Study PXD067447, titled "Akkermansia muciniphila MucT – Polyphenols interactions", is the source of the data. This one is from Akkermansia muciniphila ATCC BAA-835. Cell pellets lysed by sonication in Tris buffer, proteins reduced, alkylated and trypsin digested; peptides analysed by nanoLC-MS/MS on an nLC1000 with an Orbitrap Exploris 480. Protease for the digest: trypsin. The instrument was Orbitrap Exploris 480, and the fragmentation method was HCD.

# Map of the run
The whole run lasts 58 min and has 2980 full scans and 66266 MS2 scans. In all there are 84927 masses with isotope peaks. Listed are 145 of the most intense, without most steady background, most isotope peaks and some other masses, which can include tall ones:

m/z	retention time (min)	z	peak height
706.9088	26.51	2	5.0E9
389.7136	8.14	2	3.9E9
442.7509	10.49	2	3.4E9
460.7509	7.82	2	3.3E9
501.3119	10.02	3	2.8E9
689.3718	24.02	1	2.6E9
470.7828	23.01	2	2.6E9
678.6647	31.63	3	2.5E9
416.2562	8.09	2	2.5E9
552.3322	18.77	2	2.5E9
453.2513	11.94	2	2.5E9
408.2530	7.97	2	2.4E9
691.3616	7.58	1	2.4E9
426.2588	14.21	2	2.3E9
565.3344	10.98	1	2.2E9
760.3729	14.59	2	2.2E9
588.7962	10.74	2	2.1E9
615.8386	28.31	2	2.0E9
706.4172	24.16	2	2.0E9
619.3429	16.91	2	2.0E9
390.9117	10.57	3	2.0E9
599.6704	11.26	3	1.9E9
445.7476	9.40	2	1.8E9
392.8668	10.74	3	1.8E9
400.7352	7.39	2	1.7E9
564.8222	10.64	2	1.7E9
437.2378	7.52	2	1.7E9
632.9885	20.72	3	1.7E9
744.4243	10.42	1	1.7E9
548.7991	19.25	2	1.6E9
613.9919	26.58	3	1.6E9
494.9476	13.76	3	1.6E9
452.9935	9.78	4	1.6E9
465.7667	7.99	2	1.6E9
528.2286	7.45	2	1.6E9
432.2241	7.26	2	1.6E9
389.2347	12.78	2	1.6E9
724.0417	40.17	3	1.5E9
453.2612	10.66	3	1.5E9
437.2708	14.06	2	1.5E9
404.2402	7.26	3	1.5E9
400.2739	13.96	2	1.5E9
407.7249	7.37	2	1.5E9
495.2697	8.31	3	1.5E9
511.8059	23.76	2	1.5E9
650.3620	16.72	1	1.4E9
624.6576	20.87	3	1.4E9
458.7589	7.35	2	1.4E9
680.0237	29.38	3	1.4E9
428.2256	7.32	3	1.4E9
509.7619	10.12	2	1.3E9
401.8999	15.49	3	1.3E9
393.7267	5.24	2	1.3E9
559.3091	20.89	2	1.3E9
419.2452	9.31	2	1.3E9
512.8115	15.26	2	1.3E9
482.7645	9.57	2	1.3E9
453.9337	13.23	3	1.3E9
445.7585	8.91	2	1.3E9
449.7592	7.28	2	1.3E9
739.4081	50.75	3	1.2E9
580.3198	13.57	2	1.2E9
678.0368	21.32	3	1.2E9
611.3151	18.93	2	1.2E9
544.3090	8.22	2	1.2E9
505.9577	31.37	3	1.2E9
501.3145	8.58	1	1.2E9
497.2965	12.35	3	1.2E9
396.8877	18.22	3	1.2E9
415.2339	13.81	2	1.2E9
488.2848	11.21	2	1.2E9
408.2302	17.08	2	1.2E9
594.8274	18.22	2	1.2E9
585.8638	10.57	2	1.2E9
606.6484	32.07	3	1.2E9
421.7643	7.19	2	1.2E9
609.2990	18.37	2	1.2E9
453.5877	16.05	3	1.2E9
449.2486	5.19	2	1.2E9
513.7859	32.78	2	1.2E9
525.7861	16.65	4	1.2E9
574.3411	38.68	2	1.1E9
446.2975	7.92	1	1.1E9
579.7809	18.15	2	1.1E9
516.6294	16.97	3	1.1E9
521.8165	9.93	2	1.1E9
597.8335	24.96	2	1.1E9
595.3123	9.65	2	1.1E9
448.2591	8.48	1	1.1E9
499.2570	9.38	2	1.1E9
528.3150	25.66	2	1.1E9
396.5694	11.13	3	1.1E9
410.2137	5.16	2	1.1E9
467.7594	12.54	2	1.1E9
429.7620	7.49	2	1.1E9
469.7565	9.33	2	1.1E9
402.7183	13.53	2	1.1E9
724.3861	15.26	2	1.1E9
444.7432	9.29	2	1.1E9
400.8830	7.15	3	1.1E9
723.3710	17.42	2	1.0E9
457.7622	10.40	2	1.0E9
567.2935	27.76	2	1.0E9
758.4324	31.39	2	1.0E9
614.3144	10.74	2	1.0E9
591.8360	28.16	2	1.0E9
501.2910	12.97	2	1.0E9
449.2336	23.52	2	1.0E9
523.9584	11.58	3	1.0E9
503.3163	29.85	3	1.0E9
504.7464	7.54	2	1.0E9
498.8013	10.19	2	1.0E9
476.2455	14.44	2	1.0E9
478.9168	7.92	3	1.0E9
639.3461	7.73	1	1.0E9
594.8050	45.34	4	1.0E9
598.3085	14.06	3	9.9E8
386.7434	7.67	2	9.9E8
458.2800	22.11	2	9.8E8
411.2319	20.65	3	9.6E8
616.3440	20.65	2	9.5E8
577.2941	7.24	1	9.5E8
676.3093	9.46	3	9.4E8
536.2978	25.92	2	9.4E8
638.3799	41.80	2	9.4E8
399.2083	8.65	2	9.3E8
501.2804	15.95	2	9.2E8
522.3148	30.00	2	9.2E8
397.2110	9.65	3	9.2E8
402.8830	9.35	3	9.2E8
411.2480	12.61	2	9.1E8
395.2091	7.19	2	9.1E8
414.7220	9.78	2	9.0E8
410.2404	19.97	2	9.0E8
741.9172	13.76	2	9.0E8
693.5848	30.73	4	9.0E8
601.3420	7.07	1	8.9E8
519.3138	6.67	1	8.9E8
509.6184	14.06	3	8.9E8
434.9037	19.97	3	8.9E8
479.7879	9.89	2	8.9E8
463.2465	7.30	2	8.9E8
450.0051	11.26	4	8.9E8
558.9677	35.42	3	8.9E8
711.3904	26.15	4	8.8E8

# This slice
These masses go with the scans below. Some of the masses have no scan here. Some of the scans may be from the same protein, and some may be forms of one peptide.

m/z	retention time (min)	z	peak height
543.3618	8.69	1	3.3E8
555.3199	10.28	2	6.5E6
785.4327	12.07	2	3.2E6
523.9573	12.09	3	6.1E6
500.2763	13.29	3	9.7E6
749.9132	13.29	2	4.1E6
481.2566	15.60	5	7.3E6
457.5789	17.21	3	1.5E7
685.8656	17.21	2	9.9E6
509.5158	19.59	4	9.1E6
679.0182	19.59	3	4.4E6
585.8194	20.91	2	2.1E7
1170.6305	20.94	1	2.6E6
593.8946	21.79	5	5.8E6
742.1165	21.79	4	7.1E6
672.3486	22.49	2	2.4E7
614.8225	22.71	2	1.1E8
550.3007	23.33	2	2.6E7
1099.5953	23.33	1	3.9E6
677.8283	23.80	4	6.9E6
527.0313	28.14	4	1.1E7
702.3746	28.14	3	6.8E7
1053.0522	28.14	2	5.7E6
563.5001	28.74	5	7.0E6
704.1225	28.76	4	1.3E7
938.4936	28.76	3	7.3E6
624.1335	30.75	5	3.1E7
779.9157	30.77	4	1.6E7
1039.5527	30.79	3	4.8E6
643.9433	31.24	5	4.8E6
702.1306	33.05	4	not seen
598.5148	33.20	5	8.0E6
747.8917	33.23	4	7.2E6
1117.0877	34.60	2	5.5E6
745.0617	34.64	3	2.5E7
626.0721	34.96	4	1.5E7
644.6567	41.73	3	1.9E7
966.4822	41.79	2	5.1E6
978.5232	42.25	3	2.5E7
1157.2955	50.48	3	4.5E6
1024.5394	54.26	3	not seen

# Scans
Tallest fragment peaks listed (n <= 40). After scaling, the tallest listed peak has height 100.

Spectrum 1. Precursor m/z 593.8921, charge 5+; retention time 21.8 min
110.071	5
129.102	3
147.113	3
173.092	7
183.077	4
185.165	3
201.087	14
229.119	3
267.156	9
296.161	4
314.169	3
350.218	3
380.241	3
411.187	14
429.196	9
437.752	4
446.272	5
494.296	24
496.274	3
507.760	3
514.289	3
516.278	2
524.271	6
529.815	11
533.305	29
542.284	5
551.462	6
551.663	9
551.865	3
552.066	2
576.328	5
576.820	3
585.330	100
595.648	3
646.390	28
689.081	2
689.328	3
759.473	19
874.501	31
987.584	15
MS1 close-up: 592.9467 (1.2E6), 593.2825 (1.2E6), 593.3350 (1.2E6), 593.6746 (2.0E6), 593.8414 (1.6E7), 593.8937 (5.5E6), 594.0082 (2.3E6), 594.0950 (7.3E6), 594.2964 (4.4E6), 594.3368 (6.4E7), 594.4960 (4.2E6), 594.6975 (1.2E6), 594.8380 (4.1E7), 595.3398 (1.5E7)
Labelled peaks: 533.305 -> y4+, 267.156 -> y4++, 551.663 -> y25^5 13C, 551.462 -> y25^5, 110.071 -> immonium H, 147.113 -> y1+, 551.865 -> y25^5 13C2, 185.165 -> a2+, 595.648 -> y16+++, 129.102 -> y1-H2O+, 350.218 -> b3+, 516.278 -> y14+++, 552.066 -> y25^5 13C3
Possible sequences:
1) VIHEGTDADGWHTLTVRAEAGTDTREK [60%]
2) something unlisted [40%]
Probably co-isolated: EALDLLSGNKK, 2+, precursor 594.34. Ions: 201.087 -> b2+, 314.169 -> b3+, 429.196 -> b4+, 446.272 -> y4+, 542.284 -> b5+, 646.390 -> y6+, 759.473 -> y7+, 874.501 -> y8+, 987.584 -> y9+

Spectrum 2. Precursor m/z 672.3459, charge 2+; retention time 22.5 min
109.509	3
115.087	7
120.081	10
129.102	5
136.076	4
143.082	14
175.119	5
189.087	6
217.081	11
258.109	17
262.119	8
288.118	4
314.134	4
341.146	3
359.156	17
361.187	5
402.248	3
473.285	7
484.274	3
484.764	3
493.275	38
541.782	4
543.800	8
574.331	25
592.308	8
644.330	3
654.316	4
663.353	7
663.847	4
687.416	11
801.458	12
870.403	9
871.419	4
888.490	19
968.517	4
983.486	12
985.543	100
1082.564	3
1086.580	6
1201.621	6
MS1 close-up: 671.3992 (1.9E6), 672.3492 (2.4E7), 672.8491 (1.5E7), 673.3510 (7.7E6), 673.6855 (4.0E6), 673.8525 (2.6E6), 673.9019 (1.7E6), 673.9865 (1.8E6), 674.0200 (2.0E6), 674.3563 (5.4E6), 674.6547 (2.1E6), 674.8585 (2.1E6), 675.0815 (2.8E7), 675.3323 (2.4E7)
Labelled peaks: 985.543 -> y9+, 493.275 -> y9++, 574.331 -> y5+, 888.490 -> y8+, 359.156 -> b4+, 258.109 -> b3+, 143.082 -> b2+, 801.458 -> y7+, 687.416 -> y6+, 217.081 -> internal DT, 592.308 -> y11-H2O++, 543.800 -> y10++, 473.285 -> y4+, 115.087 -> a2+, 189.087 -> internal DT-CO, 1201.621 -> y11+, 175.119 -> y1+, 968.517 -> y9-NH3+, 314.134 -> internal DTP, 288.118 -> internal ADT, 871.419 -> b9+, 484.764 -> y9-NH3++, 341.146 -> b4-H2O+, 402.248 -> y3+, 484.274 -> y9-H2O++
Possible sequences:
1) AADTPSNLTANLR [90%]

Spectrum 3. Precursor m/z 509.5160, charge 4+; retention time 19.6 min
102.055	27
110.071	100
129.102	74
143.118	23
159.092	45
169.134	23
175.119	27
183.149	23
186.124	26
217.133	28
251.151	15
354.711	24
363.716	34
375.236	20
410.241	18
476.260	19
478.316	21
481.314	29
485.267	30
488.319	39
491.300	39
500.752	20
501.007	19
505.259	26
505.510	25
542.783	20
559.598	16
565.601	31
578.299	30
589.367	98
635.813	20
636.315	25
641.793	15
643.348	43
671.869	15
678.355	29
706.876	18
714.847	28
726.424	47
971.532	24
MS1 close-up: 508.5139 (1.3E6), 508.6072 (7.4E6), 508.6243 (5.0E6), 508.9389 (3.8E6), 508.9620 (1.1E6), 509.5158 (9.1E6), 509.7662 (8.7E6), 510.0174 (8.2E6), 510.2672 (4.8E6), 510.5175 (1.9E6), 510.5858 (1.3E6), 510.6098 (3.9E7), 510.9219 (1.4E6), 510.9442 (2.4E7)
Labelled peaks: 110.071 -> immonium H, 589.367 -> y5+, 726.424 -> y6+, 159.092 -> immonium W, 488.319 -> y4+, 363.716 -> y6++, 565.601 -> y15+++, 578.299 -> y10++, 485.267 -> y8++, 714.847 -> y13++, 175.119 -> y1+, 102.055 -> immonium E, 505.259 -> parent-NH3++++, 505.510 -> parent-NH3++++ 13C, 636.315 -> y17+++, 354.711 -> y6-H2O++, 478.316 -> b4+, 542.783 -> y9++, 375.236 -> y3+, 635.813 -> y11++, 476.260 -> y8-H2O++, 251.151 -> internal IH
Possible sequences:
1) KVIHEGTDADGWHTLTVR [99%]

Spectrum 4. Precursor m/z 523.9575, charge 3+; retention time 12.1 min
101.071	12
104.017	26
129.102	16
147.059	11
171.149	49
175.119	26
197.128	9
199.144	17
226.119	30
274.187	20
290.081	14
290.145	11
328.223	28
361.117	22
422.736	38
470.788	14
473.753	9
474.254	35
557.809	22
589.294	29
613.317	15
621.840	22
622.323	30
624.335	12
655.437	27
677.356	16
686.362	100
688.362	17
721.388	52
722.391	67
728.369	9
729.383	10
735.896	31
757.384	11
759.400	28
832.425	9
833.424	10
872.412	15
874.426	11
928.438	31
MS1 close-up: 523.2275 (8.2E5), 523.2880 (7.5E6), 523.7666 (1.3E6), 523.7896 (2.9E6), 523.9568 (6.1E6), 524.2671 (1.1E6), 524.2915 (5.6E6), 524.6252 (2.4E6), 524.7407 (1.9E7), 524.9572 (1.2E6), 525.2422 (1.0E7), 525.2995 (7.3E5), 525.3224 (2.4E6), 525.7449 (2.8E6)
Labelled peaks: 686.362 -> y11++, 171.149 -> a2+, 735.896 -> y12++, 328.223 -> y5++, 655.437 -> y5+, 621.840 -> y10++, 557.809 -> y9++, 199.144 -> b2+, 677.356 -> y11-H2O++, 129.102 -> y1-H2O+, 470.788 -> y8++, 101.071 -> immonium Q
Possible sequences:
1) VVEQC[Propionamide]GLDPVRRK [90%]

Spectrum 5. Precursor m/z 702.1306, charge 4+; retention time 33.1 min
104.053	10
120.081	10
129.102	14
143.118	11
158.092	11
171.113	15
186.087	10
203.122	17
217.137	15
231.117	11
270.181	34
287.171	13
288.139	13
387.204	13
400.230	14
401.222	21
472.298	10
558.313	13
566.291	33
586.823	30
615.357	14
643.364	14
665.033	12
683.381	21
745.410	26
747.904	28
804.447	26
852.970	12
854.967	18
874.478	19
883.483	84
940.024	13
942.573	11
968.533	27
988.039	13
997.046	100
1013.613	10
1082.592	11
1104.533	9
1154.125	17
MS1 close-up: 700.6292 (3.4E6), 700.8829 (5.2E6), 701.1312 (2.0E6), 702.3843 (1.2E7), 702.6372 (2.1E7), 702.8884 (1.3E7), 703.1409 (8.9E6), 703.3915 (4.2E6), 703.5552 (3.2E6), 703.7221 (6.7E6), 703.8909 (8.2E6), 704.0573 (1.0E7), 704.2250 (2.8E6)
Labelled peaks: 586.823 -> y12++, 745.410 -> y15++, 643.364 -> y13++, 558.313 -> y11++, 287.171 -> y5-H2O++, 158.092 -> a2+, 186.087 -> b2+, 120.081 -> immonium F, 1104.533 -> b10+
Possible sequences:
1) NASFQIEKGEIVGFLGPNGAGKTTTLR [60%]
2) something unlisted [40%]

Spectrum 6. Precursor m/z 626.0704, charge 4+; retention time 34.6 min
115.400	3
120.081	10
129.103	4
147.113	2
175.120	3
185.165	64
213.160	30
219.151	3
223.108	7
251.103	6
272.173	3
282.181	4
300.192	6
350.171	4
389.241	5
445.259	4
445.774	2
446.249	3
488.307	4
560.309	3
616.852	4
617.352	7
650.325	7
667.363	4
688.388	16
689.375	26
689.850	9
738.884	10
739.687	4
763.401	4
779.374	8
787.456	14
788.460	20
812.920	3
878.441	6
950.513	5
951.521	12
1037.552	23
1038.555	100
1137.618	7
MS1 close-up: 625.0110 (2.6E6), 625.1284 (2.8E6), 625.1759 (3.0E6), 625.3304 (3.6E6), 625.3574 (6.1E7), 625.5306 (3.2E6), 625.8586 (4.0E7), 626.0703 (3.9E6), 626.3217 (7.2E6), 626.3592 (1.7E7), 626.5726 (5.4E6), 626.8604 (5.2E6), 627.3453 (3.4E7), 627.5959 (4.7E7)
Labelled peaks: 120.081 -> immonium F, 738.884 -> b12++, 779.374 -> y6+, 650.325 -> y5+, 878.441 -> y7+, 560.309 -> b9++
Possible sequences:
1) HIYRHTPTLEEVFVEMTRKD [90%]
Probably co-isolated: LVSYVAEVLEK, 2+, precursor 625.36. Ions: 147.113 -> y1+, 213.160 -> b2+, 300.192 -> b3+, 389.241 -> y3+, 488.307 -> y4+, 617.352 -> y5+, 688.388 -> y6+, 787.456 -> y7+, 1037.552 -> y9+

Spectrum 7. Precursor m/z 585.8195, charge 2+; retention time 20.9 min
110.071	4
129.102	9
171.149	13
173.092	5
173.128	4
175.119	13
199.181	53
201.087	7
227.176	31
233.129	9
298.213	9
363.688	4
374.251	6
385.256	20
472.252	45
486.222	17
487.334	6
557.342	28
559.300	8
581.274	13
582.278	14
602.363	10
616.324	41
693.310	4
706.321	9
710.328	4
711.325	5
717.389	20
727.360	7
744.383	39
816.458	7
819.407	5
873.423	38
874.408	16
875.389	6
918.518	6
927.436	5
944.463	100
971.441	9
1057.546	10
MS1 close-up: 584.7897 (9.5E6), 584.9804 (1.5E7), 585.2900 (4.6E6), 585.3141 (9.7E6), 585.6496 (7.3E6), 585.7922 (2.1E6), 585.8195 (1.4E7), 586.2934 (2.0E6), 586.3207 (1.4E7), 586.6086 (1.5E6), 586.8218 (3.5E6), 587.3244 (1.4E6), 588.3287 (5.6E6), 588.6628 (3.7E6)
Labelled peaks: 944.463 -> y8+, 199.181 -> a2+, 616.324 -> y5+, 744.383 -> y6+, 873.423 -> y7+, 227.176 -> b2+, 385.256 -> y3+, 175.119 -> y1+, 1057.546 -> y9+, 298.213 -> b3+, 559.300 -> y4+, 201.087 -> internal AE, 727.360 -> y6-NH3+, 173.092 -> internal AE-CO, 927.436 -> y8-NH3+
Possible sequences:
1) LLAEQGC[Propionamide]PLR [90%]

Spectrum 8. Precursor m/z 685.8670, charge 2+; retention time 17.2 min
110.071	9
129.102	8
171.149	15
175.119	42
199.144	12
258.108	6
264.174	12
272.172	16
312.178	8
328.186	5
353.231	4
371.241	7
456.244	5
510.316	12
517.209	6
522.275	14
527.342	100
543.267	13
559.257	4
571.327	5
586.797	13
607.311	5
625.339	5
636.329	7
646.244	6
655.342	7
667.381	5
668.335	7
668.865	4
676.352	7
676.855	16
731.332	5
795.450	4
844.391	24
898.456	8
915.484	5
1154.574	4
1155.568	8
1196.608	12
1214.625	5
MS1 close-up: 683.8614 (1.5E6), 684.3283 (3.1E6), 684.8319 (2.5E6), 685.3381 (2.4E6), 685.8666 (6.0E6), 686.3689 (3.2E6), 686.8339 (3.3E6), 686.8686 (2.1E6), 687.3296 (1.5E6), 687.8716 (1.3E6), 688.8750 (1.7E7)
Against scan 4, the neutral mass is about 199.13 Da lighter. The peaks in common include scan 4's b2+. Moved by the same mass, divided by the ion's charge: scan 4's y10++ to 522.275 (y9++ here), y11++ to 586.797 (y10++ here), y12++ to 636.329 (y11++ here).
Labelled peaks: 527.342 -> y4+, 175.119 -> y1+, 844.391 -> b8+, 676.855 -> parent-H2O++, 171.149 -> a2+, 522.275 -> y9++, 586.797 -> y10++, 510.316 -> y4-NH3+, 1196.608 -> b11+, 199.144 -> b2+, 1155.568 -> y10-NH3+, 898.456 -> y8-NH3+, 636.329 -> y11++, 258.108 -> internal EQ, 625.339 -> y5-NH3+, 456.244 -> b4+, 915.484 -> y8+, 328.186 -> b3+, 559.257 -> b5+, 1154.574 -> y10-H2O+, 795.450 -> y7-NH3+, 353.231 -> internal PVR
Possible sequences:
1) VVEQCGLDPVRR [99%]

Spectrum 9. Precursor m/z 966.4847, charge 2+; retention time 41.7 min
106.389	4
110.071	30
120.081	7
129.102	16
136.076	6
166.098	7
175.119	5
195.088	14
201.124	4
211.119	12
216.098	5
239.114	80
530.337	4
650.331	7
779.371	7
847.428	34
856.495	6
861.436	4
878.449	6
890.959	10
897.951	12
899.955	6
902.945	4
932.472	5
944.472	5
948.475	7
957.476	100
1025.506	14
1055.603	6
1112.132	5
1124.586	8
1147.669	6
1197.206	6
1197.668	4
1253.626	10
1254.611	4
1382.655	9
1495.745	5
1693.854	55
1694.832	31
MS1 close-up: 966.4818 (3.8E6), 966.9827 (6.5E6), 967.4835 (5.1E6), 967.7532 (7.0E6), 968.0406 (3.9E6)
Compared with scan 6, this peptide measures about 569.30 Da lighter. The peaks in common include that scan's y5+, y6+ and y7+.
Labelled peaks: 957.476 -> parent-H2O++, 239.114 -> b2+, 1693.854 -> y14+, 847.428 -> y14++, 110.071 -> immonium H, 1025.506 -> y8+, 897.951 -> y15++, 211.119 -> a2+, 1253.626 -> y10+, 890.959 -> b15-H2O++, 1382.655 -> y11+, 1124.586 -> y9+, 650.331 -> y5+, 779.371 -> y6+, 120.081 -> immonium F, 878.449 -> y7+, 899.955 -> b15++, 1495.745 -> y12+
Possible sequences:
1) HTPTLEEVFVEMTRKD [99%]

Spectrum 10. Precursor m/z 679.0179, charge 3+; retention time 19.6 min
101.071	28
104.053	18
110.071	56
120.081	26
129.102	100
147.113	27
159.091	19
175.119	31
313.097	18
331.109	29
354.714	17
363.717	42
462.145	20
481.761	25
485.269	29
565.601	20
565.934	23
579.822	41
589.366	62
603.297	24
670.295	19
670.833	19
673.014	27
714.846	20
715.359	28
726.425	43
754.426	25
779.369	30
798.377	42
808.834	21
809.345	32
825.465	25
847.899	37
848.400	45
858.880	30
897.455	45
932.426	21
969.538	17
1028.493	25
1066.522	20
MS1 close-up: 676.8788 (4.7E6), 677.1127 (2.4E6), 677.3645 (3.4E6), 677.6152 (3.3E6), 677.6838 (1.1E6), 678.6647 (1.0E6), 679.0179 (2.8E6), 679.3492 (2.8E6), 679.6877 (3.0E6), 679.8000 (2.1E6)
Same neutral mass as scan 3, at another charge and at about the same time. The peaks in common include scan 3's y1+, y5+, y6+, y6++, y8++, y13++ and y15+++.
Labelled peaks: 589.366 -> y5+, 110.071 -> immonium H, 848.400 -> y15++ 13C, 726.425 -> y6+, 363.717 -> y6++, 847.899 -> y15++, 175.119 -> y1+, 779.369 -> y14++, 485.269 -> y8++, 673.014 -> parent-H2O+++, 603.297 -> y16+++, 565.934 -> y15+++ 13C, 714.846 -> y13++, 565.601 -> y15+++, 1066.522 -> b10+, 159.091 -> immonium W, 969.538 -> y8+, 354.714 -> y6-H2O++
Possible sequences:
1) KVIHEGTDADGWHTLTVR [90%]

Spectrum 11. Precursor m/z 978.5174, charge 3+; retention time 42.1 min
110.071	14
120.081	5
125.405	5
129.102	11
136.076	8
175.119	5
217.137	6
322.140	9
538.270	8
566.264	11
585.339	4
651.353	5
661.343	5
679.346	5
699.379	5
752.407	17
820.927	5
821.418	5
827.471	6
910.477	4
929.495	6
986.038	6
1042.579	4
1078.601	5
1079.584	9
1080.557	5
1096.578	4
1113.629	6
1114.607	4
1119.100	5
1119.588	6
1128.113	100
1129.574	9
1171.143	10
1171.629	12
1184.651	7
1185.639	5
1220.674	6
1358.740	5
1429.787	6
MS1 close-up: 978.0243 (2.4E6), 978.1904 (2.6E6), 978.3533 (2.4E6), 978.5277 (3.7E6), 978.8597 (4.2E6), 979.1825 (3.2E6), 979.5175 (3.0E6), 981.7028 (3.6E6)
Labelled peaks: 1128.113 -> y22++, 566.264 -> b5+, 1079.584 -> y21++, 322.140 -> internal TGY, 538.270 -> a5+, 136.076 -> immonium Y, 1184.651 -> y23++, 217.137 -> a2+, 1119.588 -> y22-NH3++, 827.471 -> y7+, 1429.787 -> y13+, 1119.100 -> y22-H2O++, 175.119 -> y1+, 679.346 -> b6+, 699.379 -> y6+, 651.353 -> y11++, 661.343 -> b6-H2O+, 1358.740 -> y12+, 120.081 -> immonium F, 585.339 -> y5+
Possible sequences:
1) MLTGYLPPTSGTATIAGFDIVKNPLEAR [90%]

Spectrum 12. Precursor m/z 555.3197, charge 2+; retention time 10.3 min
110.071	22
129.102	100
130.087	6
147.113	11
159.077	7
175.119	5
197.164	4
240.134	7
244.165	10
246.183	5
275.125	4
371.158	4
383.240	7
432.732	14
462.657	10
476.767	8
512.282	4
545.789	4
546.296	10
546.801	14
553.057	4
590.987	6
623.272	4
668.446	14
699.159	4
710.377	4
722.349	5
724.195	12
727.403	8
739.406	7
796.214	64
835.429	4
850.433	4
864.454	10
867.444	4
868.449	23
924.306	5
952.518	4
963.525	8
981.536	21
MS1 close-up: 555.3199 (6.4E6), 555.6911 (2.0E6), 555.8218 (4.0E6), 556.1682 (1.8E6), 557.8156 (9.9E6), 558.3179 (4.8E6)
Labelled peaks: 129.102 -> y1-H2O+, 868.449 -> y7+, 110.071 -> immonium H, 981.536 -> y8+, 546.801 -> parent-NH3++, 432.732 -> b7++, 147.113 -> y1+, 864.454 -> b7+, 727.403 -> b6+, 963.525 -> b8+, 383.240 -> y3+, 739.406 -> y6+, 130.087 -> y1-NH3+, 246.183 -> y2+, 850.433 -> y7-H2O+, 512.282 -> y4+, 710.377 -> b6-NH3+
Possible sequences:
1) KLENLEHVK [99%]

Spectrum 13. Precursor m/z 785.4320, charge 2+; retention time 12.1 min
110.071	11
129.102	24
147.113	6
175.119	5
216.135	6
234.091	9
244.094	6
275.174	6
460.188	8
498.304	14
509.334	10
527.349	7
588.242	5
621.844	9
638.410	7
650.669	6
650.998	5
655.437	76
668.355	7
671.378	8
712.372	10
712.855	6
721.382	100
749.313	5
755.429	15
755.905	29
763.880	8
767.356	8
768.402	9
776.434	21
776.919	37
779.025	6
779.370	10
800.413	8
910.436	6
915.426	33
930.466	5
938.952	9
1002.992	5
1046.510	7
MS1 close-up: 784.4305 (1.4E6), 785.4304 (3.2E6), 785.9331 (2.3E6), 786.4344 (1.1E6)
Labelled peaks: 655.437 -> y5+, 776.919 -> parent-NH3++, 915.426 -> b8+, 129.102 -> y1-H2O+, 776.434 -> parent-H2O++, 509.334 -> internal PVRR, 712.372 -> b12++, 621.844 -> y10++, 460.188 -> internal C[Propionamide]GLD, 638.410 -> y5-NH3+, 147.113 -> y1+
Possible sequences:
1) VVEQC[Propionamide]GLDPVRRK [35%]
2) something unlisted [65%]

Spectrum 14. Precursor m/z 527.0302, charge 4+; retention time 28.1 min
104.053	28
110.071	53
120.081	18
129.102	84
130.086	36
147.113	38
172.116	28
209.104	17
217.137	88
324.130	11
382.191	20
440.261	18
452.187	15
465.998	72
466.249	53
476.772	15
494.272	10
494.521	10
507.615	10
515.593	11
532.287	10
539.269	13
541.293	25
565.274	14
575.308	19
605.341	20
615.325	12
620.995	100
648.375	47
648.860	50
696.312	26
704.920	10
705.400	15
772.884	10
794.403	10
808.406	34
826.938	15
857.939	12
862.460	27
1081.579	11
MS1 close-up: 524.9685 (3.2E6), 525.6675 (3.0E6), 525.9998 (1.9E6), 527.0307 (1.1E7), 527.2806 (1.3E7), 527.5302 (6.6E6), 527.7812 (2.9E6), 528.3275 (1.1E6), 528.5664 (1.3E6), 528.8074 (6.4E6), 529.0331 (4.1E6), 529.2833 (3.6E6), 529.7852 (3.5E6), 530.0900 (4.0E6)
Labelled peaks: 620.995 -> y16+++, 217.137 -> a2+, 129.102 -> y1-H2O+, 465.998 -> y16++++, 466.249 -> y16++++ 13C, 110.071 -> immonium H, 648.860 -> y11++, 147.113 -> y1+, 130.086 -> y1-NH3+, 104.053 -> immonium M, 862.460 -> y15++, 696.312 -> b6+, 541.293 -> y9++, 382.191 -> b3+, 605.341 -> y10++, 575.308 -> y15+++, 120.081 -> immonium F, 209.104 -> internal HA, 705.400 -> y12++, 476.772 -> y8++, 826.938 -> y14++, 452.187 -> internal HADQ, 324.130 -> internal HAD, 1081.579 -> y9+, 494.272 -> y17++++, 532.287 -> y9-H2O++, 494.521 -> y17++++ 13C
Possible sequences:
1) MIHADQLSKEFGRFQAVK [99%]

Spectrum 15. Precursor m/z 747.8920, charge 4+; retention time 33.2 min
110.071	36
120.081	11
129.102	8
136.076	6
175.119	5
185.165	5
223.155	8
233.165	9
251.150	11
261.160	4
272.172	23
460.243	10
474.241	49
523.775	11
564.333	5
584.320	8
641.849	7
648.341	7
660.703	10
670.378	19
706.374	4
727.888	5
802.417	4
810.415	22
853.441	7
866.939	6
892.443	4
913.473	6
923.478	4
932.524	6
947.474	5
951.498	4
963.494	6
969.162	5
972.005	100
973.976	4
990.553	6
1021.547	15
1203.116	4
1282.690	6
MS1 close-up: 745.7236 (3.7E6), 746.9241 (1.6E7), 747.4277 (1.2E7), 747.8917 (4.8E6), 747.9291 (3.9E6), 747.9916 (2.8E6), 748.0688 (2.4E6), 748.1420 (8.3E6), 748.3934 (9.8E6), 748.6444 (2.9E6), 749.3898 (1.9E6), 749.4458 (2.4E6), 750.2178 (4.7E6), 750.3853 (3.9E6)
Labelled peaks: 972.005 -> y15++, 474.241 -> b8++, 110.071 -> immonium H, 810.415 -> b7+, 670.378 -> y10++, 1021.547 -> y16++, 523.775 -> b9++, 251.150 -> b2+, 120.081 -> immonium F, 584.320 -> b5+, 223.155 -> a2+, 648.341 -> y15+++, 866.939 -> y13++, 963.494 -> y15-NH3++, 136.076 -> immonium Y, 913.473 -> y22+++, 947.474 -> b8+, 727.888 -> y11++, 175.119 -> y1+, 923.478 -> y14++, 1203.116 -> y19++, 802.417 -> y19+++
Possible sequences:
1) HLGYLPEHVPLYDDQRVTEYLKFR [90%]

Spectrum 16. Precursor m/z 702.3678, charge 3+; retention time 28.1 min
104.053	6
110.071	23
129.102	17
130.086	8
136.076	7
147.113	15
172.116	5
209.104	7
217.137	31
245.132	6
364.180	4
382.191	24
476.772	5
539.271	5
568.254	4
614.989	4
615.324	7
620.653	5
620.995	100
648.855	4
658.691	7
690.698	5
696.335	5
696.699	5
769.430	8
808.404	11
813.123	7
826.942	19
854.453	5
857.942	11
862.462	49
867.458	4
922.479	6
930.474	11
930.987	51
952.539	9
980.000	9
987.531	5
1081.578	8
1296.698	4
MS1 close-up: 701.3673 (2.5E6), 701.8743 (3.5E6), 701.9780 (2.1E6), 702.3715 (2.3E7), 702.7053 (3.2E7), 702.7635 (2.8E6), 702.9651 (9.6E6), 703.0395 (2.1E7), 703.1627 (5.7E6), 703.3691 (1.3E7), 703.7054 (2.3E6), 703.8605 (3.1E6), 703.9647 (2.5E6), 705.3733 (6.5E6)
The same neutral mass as scan 14, in a different charge state and at about the same time. Recurring here: scan 14's b3+, y1+, y8++, y9+, y11++, y14++, y15++ and y16+++.
Labelled peaks: 620.995 -> y16+++, 930.987 -> y16++, 862.462 -> y15++, 217.137 -> a2+, 382.191 -> b3+, 110.071 -> immonium H, 826.942 -> y14++, 129.102 -> y1-H2O+, 147.113 -> y1+, 952.539 -> y8+, 980.000 -> b17++, 1081.578 -> y9+, 769.430 -> y13++, 130.086 -> y1-NH3+, 209.104 -> internal HA, 658.691 -> y17+++, 104.053 -> immonium M, 245.132 -> b2+, 922.479 -> y16-NH3++, 696.699 -> parent-NH3+++, 987.531 -> y17++, 476.772 -> y8++, 568.254 -> b5+, 364.180 -> b3-H2O+, 1296.698 -> y11+, 648.855 -> y11++
Possible sequences:
1) MIHADQLSKEFGRFQAVK [90%]

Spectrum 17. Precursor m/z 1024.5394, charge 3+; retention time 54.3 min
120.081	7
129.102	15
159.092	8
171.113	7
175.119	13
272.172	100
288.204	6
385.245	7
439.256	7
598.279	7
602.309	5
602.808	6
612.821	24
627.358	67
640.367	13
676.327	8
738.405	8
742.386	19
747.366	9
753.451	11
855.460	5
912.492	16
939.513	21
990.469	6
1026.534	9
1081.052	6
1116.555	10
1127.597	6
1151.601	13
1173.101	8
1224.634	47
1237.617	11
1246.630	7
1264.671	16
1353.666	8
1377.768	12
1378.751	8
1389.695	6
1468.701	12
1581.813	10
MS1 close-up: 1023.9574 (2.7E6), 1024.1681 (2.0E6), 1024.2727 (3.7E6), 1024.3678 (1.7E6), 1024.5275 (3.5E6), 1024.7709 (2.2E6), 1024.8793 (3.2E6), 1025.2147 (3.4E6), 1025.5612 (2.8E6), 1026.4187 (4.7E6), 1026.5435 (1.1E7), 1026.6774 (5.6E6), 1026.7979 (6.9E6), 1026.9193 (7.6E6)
Labelled peaks: 627.358 -> y5+, 1224.634 -> y11+, 612.821 -> y11++, 939.513 -> b10+, 742.386 -> y6+, 1264.671 -> b13+, 912.492 -> y8+, 129.102 -> a2+, 175.119 -> y1+, 1151.601 -> b12+, 640.367 -> b7+, 1377.768 -> b14+, 1468.701 -> y13+, 753.451 -> b8+, 1026.534 -> y9+, 1353.666 -> y12+, 171.113 -> internal GL, 439.256 -> internal PDLL, 288.204 -> y2+, 855.460 -> y7+
Possible sequences:
1) VGLADALLGEPDLLILDEPTNGLDPNQIR [90%]

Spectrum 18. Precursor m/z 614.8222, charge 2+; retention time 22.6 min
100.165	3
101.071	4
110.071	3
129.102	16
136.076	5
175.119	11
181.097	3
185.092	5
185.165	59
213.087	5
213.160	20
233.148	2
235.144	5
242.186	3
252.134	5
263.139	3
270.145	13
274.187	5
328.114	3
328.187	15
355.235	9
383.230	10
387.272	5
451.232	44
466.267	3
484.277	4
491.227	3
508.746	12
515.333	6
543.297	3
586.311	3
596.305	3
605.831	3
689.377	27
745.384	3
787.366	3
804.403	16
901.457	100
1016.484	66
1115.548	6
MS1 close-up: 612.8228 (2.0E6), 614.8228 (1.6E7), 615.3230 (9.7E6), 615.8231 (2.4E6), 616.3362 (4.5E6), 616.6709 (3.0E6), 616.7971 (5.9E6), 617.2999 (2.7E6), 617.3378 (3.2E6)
Labelled peaks: no ion series assigned
Possible sequences: unknown

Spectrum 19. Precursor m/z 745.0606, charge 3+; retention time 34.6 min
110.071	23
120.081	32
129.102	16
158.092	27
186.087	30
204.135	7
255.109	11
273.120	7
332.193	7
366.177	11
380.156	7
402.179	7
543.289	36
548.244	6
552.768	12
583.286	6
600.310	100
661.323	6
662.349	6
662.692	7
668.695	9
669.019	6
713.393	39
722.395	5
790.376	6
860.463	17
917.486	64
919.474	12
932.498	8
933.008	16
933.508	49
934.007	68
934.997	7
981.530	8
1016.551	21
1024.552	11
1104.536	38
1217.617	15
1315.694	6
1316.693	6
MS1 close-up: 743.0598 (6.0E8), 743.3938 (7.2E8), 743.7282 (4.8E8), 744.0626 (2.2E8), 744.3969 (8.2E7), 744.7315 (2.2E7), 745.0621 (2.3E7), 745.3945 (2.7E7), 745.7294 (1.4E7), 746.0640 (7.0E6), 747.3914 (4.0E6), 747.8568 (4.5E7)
Labelled peaks: 600.310 -> y7+, 917.486 -> y10+, 713.393 -> y8+, 1104.536 -> b10+, 543.289 -> y6+, 120.081 -> immonium F, 186.087 -> b2+, 158.092 -> a2+, 1016.551 -> y11+, 860.463 -> y9+, 129.102 -> y1-H2O+, 1217.617 -> b11+, 552.768 -> b10++, 255.109 -> b3-H2O+, 1024.552 -> y20++, 402.179 -> b4-H2O+, 332.193 -> y4+, 273.120 -> b3+, 204.135 -> y2+, 1316.693 -> b12+, 548.244 -> b5+, 790.376 -> b7+, 661.323 -> b6+, 1315.694 -> y14+, 583.286 -> y7-NH3+, 722.395 -> y15++
Possible sequences:
1) NASFQIEKGEIVGFLGPNGAGK [99%]

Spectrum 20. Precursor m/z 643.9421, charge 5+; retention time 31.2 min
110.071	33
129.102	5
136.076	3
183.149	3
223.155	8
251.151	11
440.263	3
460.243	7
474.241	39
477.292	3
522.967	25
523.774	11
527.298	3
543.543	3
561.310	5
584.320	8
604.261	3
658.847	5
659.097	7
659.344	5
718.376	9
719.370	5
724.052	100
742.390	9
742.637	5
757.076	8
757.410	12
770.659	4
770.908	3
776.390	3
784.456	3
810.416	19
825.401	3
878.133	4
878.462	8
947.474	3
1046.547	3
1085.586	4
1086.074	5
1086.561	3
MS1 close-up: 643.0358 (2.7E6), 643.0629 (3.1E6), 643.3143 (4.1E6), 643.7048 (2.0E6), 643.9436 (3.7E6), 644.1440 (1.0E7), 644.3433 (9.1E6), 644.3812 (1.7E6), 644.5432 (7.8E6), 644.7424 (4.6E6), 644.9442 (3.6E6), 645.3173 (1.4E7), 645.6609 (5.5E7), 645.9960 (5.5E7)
Compared with scan 15, this peptide measures about 227.14 Da heavier. Shared peaks include scan 15's b2+, b5+, b7+, b8+, b8++ and b9++. Moved by the same mass, divided by the ion's charge: scan 15's y15+++ to 724.052 (y17+++ here), y19+++ to 878.133 (y21+++ here).
Labelled peaks: 724.052 -> y17+++, 474.241 -> b8++, 110.071 -> immonium H, 522.967 -> y12+++, 810.416 -> b7+, 757.410 -> y18+++ 13C, 523.774 -> b9++, 251.151 -> b2+, 878.462 -> y21+++ 13C, 584.320 -> b5+, 223.155 -> a2+, 757.076 -> y18+++, 561.310 -> y13+++, 878.133 -> y21+++, 604.261 -> internal PLYDD, 477.292 -> y7++, 1046.547 -> b9+, 825.401 -> b14++, 136.076 -> immonium Y, 947.474 -> b8+
Possible sequences:
1) HLGYLPEHVPLYDDQRVTEYLKFRAR [90%]

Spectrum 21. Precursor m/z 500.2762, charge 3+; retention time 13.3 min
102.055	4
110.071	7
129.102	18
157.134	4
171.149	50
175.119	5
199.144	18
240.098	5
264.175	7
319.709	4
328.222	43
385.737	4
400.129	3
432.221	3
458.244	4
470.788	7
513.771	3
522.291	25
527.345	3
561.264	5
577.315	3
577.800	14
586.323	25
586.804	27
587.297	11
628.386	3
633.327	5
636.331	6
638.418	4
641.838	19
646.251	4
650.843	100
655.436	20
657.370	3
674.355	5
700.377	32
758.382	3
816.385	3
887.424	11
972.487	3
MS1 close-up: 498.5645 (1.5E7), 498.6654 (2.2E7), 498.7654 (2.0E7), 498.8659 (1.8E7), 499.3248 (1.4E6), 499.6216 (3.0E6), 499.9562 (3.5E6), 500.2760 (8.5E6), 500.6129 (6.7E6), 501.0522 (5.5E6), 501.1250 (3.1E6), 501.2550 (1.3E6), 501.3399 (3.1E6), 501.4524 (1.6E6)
Compared with scan 4, this peptide measures about 71.04 Da lighter. The peaks in common include scan 4's b2+, y5+, y5++ and y8++. Shifted by that mass, divided by the ion's charge: scan 4's y9++ to 522.291, y10++ to 586.323, y11++ to 650.843, y12++ to 700.377.
Labelled peaks: 650.843 -> y11++, 171.149 -> a2+, 328.222 -> y5++, 700.377 -> y12++, 522.291 -> y9++, 586.323 -> y10++, 655.436 -> y5+, 641.838 -> y11-H2O++, 129.102 -> y1-H2O+, 199.144 -> b2+, 470.788 -> y8++, 319.709 -> y5-NH3++, 102.055 -> immonium E, 385.737 -> y6++, 577.315 -> y10-H2O++
Possible sequences:
1) VVEQCGLDPVRRK [99%]

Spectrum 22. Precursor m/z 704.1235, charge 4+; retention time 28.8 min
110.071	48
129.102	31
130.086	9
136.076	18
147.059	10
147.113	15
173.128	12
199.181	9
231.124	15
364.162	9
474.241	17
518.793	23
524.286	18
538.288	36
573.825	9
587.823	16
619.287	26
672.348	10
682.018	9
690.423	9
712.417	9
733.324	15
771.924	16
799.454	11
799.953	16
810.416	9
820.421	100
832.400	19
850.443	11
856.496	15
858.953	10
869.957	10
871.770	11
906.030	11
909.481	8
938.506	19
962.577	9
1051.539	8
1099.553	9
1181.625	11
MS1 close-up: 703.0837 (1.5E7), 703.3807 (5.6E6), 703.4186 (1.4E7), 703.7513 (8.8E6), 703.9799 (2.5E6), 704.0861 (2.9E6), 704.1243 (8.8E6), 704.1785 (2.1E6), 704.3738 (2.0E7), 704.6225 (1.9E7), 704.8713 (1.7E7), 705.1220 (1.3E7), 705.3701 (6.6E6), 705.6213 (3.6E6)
Labelled peaks: 820.421 -> y13++, 110.071 -> immonium H, 538.288 -> b9++, 129.102 -> y1-H2O+, 518.793 -> y8++, 938.506 -> b8+, 136.076 -> immonium Y, 587.823 -> b10++, 147.113 -> y1+, 869.957 -> y14++, 712.417 -> b6+, 130.086 -> y1-NH3+, 1099.553 -> y18-NH3++, 364.162 -> internal PEH, 1051.539 -> y17++
Possible sequences:
1) KHLGYLPEHVPLYDDQRVTEYLK [90%]

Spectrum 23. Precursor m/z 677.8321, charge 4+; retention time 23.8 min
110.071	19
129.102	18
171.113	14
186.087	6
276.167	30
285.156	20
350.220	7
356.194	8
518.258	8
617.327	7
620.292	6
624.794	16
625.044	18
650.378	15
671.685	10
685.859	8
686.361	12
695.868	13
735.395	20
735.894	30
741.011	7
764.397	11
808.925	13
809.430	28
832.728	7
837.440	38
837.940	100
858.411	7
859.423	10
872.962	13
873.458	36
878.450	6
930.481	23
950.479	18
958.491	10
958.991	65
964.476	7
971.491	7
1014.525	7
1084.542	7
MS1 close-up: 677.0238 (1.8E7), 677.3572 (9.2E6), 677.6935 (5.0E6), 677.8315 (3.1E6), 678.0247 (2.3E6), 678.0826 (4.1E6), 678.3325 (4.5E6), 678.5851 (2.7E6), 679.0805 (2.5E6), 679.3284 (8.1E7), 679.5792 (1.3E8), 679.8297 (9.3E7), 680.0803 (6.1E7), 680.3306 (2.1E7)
Labelled peaks: 276.167 -> y2+, 110.071 -> immonium H, 625.044 -> y23++++ 13C, 624.794 -> y23++++, 695.868 -> y13++, 764.397 -> y14++, 971.491 -> b18-H2O++, 350.220 -> b3+, 832.728 -> y23+++
Possible sequences:
1) VIHEGTDADGWHTLTVRAEAGTDTR [90%]
Probably co-isolated: LGNAGFVERAPAEVVNQEK, 3+, precursor 676.69. Ions: 171.113 -> b2+, 285.156 -> b3+, 356.194 -> b4+, 518.258 -> y4+, 617.327 -> y5+

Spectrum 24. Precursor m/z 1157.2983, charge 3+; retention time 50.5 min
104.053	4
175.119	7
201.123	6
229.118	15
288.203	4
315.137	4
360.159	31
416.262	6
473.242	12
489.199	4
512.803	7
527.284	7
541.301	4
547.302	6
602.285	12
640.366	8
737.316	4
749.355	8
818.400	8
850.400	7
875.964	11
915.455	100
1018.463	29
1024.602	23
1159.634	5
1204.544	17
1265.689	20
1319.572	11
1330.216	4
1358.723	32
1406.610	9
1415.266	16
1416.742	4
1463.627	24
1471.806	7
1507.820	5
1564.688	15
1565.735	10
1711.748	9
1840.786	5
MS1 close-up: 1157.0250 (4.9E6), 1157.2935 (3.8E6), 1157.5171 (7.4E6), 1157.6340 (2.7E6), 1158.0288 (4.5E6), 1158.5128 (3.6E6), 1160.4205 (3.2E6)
Labelled peaks: 1358.723 -> y24++, 1024.602 -> y8+, 1265.689 -> y22++, 1415.266 -> y25++, 875.964 -> y15++, 640.366 -> b7+, 512.803 -> y8++, 1471.806 -> y26++, 175.119 -> y1+, 527.284 -> b6+, 416.262 -> y3+, 1159.634 -> y20++, 1330.216 -> y23++, 288.203 -> y2+
Possible sequences:
1) VGLADALLGEPDLLILDEPTNGLDPNQIRQIR selected as M+1 [90%]

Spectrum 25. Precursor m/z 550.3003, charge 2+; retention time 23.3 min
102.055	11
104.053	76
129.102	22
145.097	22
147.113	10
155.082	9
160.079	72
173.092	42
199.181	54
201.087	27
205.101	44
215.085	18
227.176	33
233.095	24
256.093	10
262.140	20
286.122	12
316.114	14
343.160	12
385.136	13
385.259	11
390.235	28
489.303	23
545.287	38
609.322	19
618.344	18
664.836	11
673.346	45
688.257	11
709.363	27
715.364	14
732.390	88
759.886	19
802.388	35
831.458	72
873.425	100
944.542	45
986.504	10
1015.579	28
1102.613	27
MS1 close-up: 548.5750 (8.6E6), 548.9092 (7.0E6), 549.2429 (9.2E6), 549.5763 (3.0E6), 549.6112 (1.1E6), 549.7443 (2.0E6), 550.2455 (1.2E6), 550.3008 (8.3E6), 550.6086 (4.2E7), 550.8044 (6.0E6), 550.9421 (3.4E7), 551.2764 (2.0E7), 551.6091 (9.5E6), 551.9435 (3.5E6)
Against scan 7, the neutral mass is about 71.04 Da lighter. The peaks in common include scan 7's b2+ and y3+. Shifted by that mass: scan 7's y5+ to 545.287, y6+ to 673.346, y7+ to 802.388, y8+ to 873.425, y9+ to 986.504.
Labelled peaks: 873.425 -> y8+, 199.181 -> a2+, 673.346 -> y6+, 545.287 -> y5+, 802.388 -> y7+, 227.176 -> b2+, 102.055 -> immonium E, 385.259 -> y3+, 986.504 -> y9+
Possible sequences:
1) LLAEQGCPLR [99%]
Probably co-isolated: MTAEDSALVNEVKDK, 3+, precursor 550.61. Ions: 147.113 -> y1+, 233.095 -> b2+, 262.140 -> y2+, 390.235 -> y3+, 489.303 -> y4+, 618.344 -> y5+, 732.390 -> y6+, 831.458 -> y7+, 944.542 -> y8+, 1015.579 -> y9+, 1102.613 -> y10+

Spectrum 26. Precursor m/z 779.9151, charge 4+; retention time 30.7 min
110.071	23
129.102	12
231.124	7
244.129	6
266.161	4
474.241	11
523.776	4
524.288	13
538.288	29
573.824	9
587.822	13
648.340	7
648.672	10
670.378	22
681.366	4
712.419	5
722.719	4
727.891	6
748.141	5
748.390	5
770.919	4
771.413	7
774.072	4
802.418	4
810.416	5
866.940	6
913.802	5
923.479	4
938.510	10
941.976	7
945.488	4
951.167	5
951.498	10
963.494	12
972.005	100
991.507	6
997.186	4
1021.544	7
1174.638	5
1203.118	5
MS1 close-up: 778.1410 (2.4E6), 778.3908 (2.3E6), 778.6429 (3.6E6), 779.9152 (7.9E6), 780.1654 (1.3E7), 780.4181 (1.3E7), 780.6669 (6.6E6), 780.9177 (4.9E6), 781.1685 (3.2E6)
Relative to scan 15, this peptide measures about 128.09 Da heavier. The peaks in common include that scan's y11++, y13++, y14++, y15++, y15+++, y16++, y19++ and y19+++. Moved by the same mass, divided by the ion's charge: that scan's b5+ to 712.419 (b6+ here), b7+ to 938.510 (b8+ here), b8++ to 538.288 (b9++ here), b9++ to 587.822 (b10++ here).
Labelled peaks: 972.005 -> y15++, 538.288 -> b9++, 110.071 -> immonium H, 670.378 -> y10++, 587.822 -> b10++, 963.494 -> y15-NH3++, 951.498 -> y23+++ 13C, 938.510 -> b8+, 648.672 -> y15+++ 13C, 1021.544 -> y16++, 648.340 -> y15+++, 866.940 -> y13++, 727.891 -> y11++, 951.167 -> y23+++, 712.419 -> b6+, 1203.118 -> y19++, 1174.638 -> b10+, 923.479 -> y14++, 266.161 -> b2+, 802.418 -> y19+++, 681.366 -> y16+++
Possible sequences:
1) KHLGYLPEHVPLYDDQRVTEYLKFR [90%]

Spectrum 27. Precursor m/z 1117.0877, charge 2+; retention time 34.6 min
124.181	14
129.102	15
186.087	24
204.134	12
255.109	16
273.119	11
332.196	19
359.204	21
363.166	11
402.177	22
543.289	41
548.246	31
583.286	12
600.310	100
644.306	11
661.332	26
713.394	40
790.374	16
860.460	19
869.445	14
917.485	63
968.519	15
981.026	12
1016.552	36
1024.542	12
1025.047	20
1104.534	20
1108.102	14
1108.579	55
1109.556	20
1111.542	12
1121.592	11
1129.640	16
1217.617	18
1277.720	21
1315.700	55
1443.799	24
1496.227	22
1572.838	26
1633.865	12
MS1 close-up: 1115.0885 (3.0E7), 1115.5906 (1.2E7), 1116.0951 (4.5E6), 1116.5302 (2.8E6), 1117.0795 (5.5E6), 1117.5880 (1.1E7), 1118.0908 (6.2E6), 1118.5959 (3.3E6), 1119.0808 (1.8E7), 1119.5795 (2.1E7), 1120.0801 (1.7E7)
The same neutral mass as scan 19, in a different charge state and at about the same time. Shared peaks include scan 19's y6+, y7+, y8+, y9+, y10+, y11+, y14+ and y20++.
Labelled peaks: 600.310 -> y7+, 917.485 -> y10+, 1108.579 -> parent-NH3++, 1315.700 -> y14+, 543.289 -> y6+, 713.394 -> y8+, 1016.552 -> y11+, 548.246 -> b5+, 1572.838 -> y16+, 661.332 -> b6+, 186.087 -> b2+, 1443.799 -> y15+, 402.177 -> b4-H2O+, 1025.047 -> y20++ 13C, 1104.534 -> b10+, 860.460 -> y9+, 332.196 -> y4+, 1217.617 -> b11+, 1129.640 -> y12+, 255.109 -> b3-H2O+, 790.374 -> b7+, 129.102 -> y1-H2O+, 1024.542 -> y20++, 1633.865 -> b15+, 204.134 -> y2+, 981.026 -> y19++, 583.286 -> y7-NH3+, 644.306 -> b6-NH3+, 363.166 -> internal SFQ, 273.119 -> b3+
Possible sequences:
1) NASFQIEKGEIVGFLGPNGAGK [99%]

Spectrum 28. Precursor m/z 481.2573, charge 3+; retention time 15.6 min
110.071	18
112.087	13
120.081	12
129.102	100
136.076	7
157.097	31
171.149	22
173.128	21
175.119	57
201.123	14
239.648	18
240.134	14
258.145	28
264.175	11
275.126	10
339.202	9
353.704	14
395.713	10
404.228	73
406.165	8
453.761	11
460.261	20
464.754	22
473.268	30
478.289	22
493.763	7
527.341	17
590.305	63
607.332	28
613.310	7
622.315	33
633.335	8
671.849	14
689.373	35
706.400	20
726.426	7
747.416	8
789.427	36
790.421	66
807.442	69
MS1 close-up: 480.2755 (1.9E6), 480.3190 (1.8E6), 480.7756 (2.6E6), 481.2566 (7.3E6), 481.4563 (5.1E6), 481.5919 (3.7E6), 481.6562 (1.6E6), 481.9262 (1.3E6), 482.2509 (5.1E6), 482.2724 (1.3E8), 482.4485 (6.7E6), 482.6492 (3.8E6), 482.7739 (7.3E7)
Labelled peaks: 175.119 -> y1+, 622.315 -> y10++, 171.149 -> a2+, 527.341 -> y4+, 671.849 -> y11++, 112.087 -> immonium R-NH3, 264.175 -> y4++, 613.310 -> y10-H2O++, 493.763 -> y8++
Possible sequences:
1) VVEQC[Propionamide]GLDPVRR [40%]
2) something unlisted [60%]

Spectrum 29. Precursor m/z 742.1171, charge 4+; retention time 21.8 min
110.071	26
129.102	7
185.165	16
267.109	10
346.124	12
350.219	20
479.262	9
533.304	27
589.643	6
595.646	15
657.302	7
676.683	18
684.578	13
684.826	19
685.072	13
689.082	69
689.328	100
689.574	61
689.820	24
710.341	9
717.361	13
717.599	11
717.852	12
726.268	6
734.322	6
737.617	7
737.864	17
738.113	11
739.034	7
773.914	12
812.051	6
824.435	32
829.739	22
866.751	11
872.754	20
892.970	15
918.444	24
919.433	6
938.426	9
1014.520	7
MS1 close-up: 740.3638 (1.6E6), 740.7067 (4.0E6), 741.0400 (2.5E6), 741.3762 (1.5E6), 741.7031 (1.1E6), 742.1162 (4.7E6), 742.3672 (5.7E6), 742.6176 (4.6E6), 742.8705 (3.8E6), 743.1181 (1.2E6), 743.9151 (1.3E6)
Compared with scan 23, this peptide measures about 257.14 Da heavier. The peaks in common include that scan's b3+. Shifted by that mass, divided by the ion's charge: scan 23's y2+ to 533.304 (y4+ here), y13++ to 824.435 (y15++ here), y14++ to 892.970 (y16++ here), y23+++ to 918.444 (y25+++ here), y23++++ to 689.082 (y25++++ here).
Labelled peaks: 689.328 -> y25++++ 13C, 689.082 -> y25++++, 689.574 -> y25++++ 13C2, 824.435 -> y15++, 533.304 -> y4+, 110.071 -> immonium H, 689.820 -> y25++++ 13C3, 918.444 -> y25+++, 829.739 -> y23+++, 350.219 -> b3+, 872.754 -> y24+++, 676.683 -> y18+++, 737.864 -> parent-NH3++++, 185.165 -> a2+, 892.970 -> y16++, 595.646 -> y16+++, 717.361 -> y13++, 773.914 -> y14++, 738.113 -> parent-NH3++++ 13C, 267.109 -> internal HE, 938.426 -> b9+, 479.262 -> b4+, 737.617 -> parent-H2O++++, 129.102 -> y1-H2O+, 1014.520 -> y18++
Possible sequences:
1) VIHEGTDADGWHTLTVRAEAGTDTREK [90%]

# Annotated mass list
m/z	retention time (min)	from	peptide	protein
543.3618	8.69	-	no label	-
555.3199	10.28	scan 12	KLENLEHVK	ABC transporter related (B2UL61)
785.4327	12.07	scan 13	VVEQC[Propionamide]GLDPVRRK (only a guess)	ABC transporter related (B2UL61), if the peptide is right
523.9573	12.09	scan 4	VVEQC[Propionamide]GLDPVRRK	ABC transporter related (B2UL61)
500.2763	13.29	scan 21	VVEQCGLDPVRRK	ABC transporter related (B2UL61)
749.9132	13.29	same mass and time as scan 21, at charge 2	VVEQCGLDPVRRK	ABC transporter related (B2UL61)
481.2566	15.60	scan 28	VVEQC[Propionamide]GLDPVRR (only a guess)	ABC transporter related (B2UL61), if the peptide is right
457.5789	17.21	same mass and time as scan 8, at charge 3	VVEQCGLDPVRR	ABC transporter related (B2UL61)
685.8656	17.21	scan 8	VVEQCGLDPVRR	ABC transporter related (B2UL61)
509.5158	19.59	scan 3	KVIHEGTDADGWHTLTVR	ABC transporter related (B2UL61)
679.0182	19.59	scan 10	KVIHEGTDADGWHTLTVR	ABC transporter related (B2UL61)
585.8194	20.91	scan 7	LLAEQGC[Propionamide]PLR	ABC transporter related (B2UL61)
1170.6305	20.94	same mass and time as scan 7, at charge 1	LLAEQGC[Propionamide]PLR	ABC transporter related (B2UL61)
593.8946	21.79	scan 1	VIHEGTDADGWHTLTVRAEAGTDTREK (uncertain)	ABC transporter related (B2UL61), if the peptide is right
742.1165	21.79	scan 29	VIHEGTDADGWHTLTVRAEAGTDTREK	ABC transporter related (B2UL61)
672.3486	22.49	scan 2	AADTPSNLTANLR	ABC transporter related (B2UL61)
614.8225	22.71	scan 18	no label	-
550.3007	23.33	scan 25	LLAEQGCPLR	ABC transporter related (B2UL61)
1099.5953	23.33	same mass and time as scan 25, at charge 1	LLAEQGCPLR	ABC transporter related (B2UL61)
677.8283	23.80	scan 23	VIHEGTDADGWHTLTVRAEAGTDTR	ABC transporter related (B2UL61)
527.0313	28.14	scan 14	MIHADQLSKEFGRFQAVK	ABC transporter related (B2UL61)
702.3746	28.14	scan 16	MIHADQLSKEFGRFQAVK	ABC transporter related (B2UL61)
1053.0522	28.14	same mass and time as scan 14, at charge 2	MIHADQLSKEFGRFQAVK	ABC transporter related (B2UL61)
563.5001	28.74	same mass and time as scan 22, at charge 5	KHLGYLPEHVPLYDDQRVTEYLK	ABC transporter related (B2UL61)
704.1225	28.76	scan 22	KHLGYLPEHVPLYDDQRVTEYLK	ABC transporter related (B2UL61)
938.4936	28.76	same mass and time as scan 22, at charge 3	KHLGYLPEHVPLYDDQRVTEYLK	ABC transporter related (B2UL61)
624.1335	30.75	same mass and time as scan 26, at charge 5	KHLGYLPEHVPLYDDQRVTEYLKFR	ABC transporter related (B2UL61)
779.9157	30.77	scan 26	KHLGYLPEHVPLYDDQRVTEYLKFR	ABC transporter related (B2UL61)
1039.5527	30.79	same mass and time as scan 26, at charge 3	KHLGYLPEHVPLYDDQRVTEYLKFR	ABC transporter related (B2UL61)
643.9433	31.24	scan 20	HLGYLPEHVPLYDDQRVTEYLKFRAR	ABC transporter related (B2UL61)
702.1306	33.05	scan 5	NASFQIEKGEIVGFLGPNGAGKTTTLR (uncertain)	ABC transporter related (B2UL61), if the peptide is right
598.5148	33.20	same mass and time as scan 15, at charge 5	HLGYLPEHVPLYDDQRVTEYLKFR	ABC transporter related (B2UL61)
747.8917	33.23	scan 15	HLGYLPEHVPLYDDQRVTEYLKFR	ABC transporter related (B2UL61)
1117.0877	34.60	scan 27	NASFQIEKGEIVGFLGPNGAGK	ABC transporter related (B2UL61)
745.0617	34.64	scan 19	NASFQIEKGEIVGFLGPNGAGK	ABC transporter related (B2UL61)
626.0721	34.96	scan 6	HIYRHTPTLEEVFVEMTRKD	ABC transporter related (B2UL61)
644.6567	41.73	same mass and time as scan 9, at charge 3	HTPTLEEVFVEMTRKD	ABC transporter related (B2UL61)
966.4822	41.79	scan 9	HTPTLEEVFVEMTRKD	ABC transporter related (B2UL61)
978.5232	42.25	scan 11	MLTGYLPPTSGTATIAGFDIVKNPLEAR	ABC transporter related (B2UL61)
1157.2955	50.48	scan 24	VGLADALLGEPDLLILDEPTNGLDPNQIRQIR selected as M+1	ABC transporter related (B2UL61)
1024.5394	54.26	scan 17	VGLADALLGEPDLLILDEPTNGLDPNQIR	ABC transporter related (B2UL61)

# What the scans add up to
- Scans 2, 3, 4, 6, 7, 8, 9, 10, 11, 12, 14, 15, 16, 17, 19, 20, 21, 22, 23, 24, 25, 26, 27 and 29: 19 peptides of ABC transporter related (Amuc_0003, B2UL61). These scans cover residues 1-40, 46-100, 116-128, 141-172, 211-223, 242-278 and 282-311 of its 311 residues. Scans 1, 5, 13 and 28 may belong here too.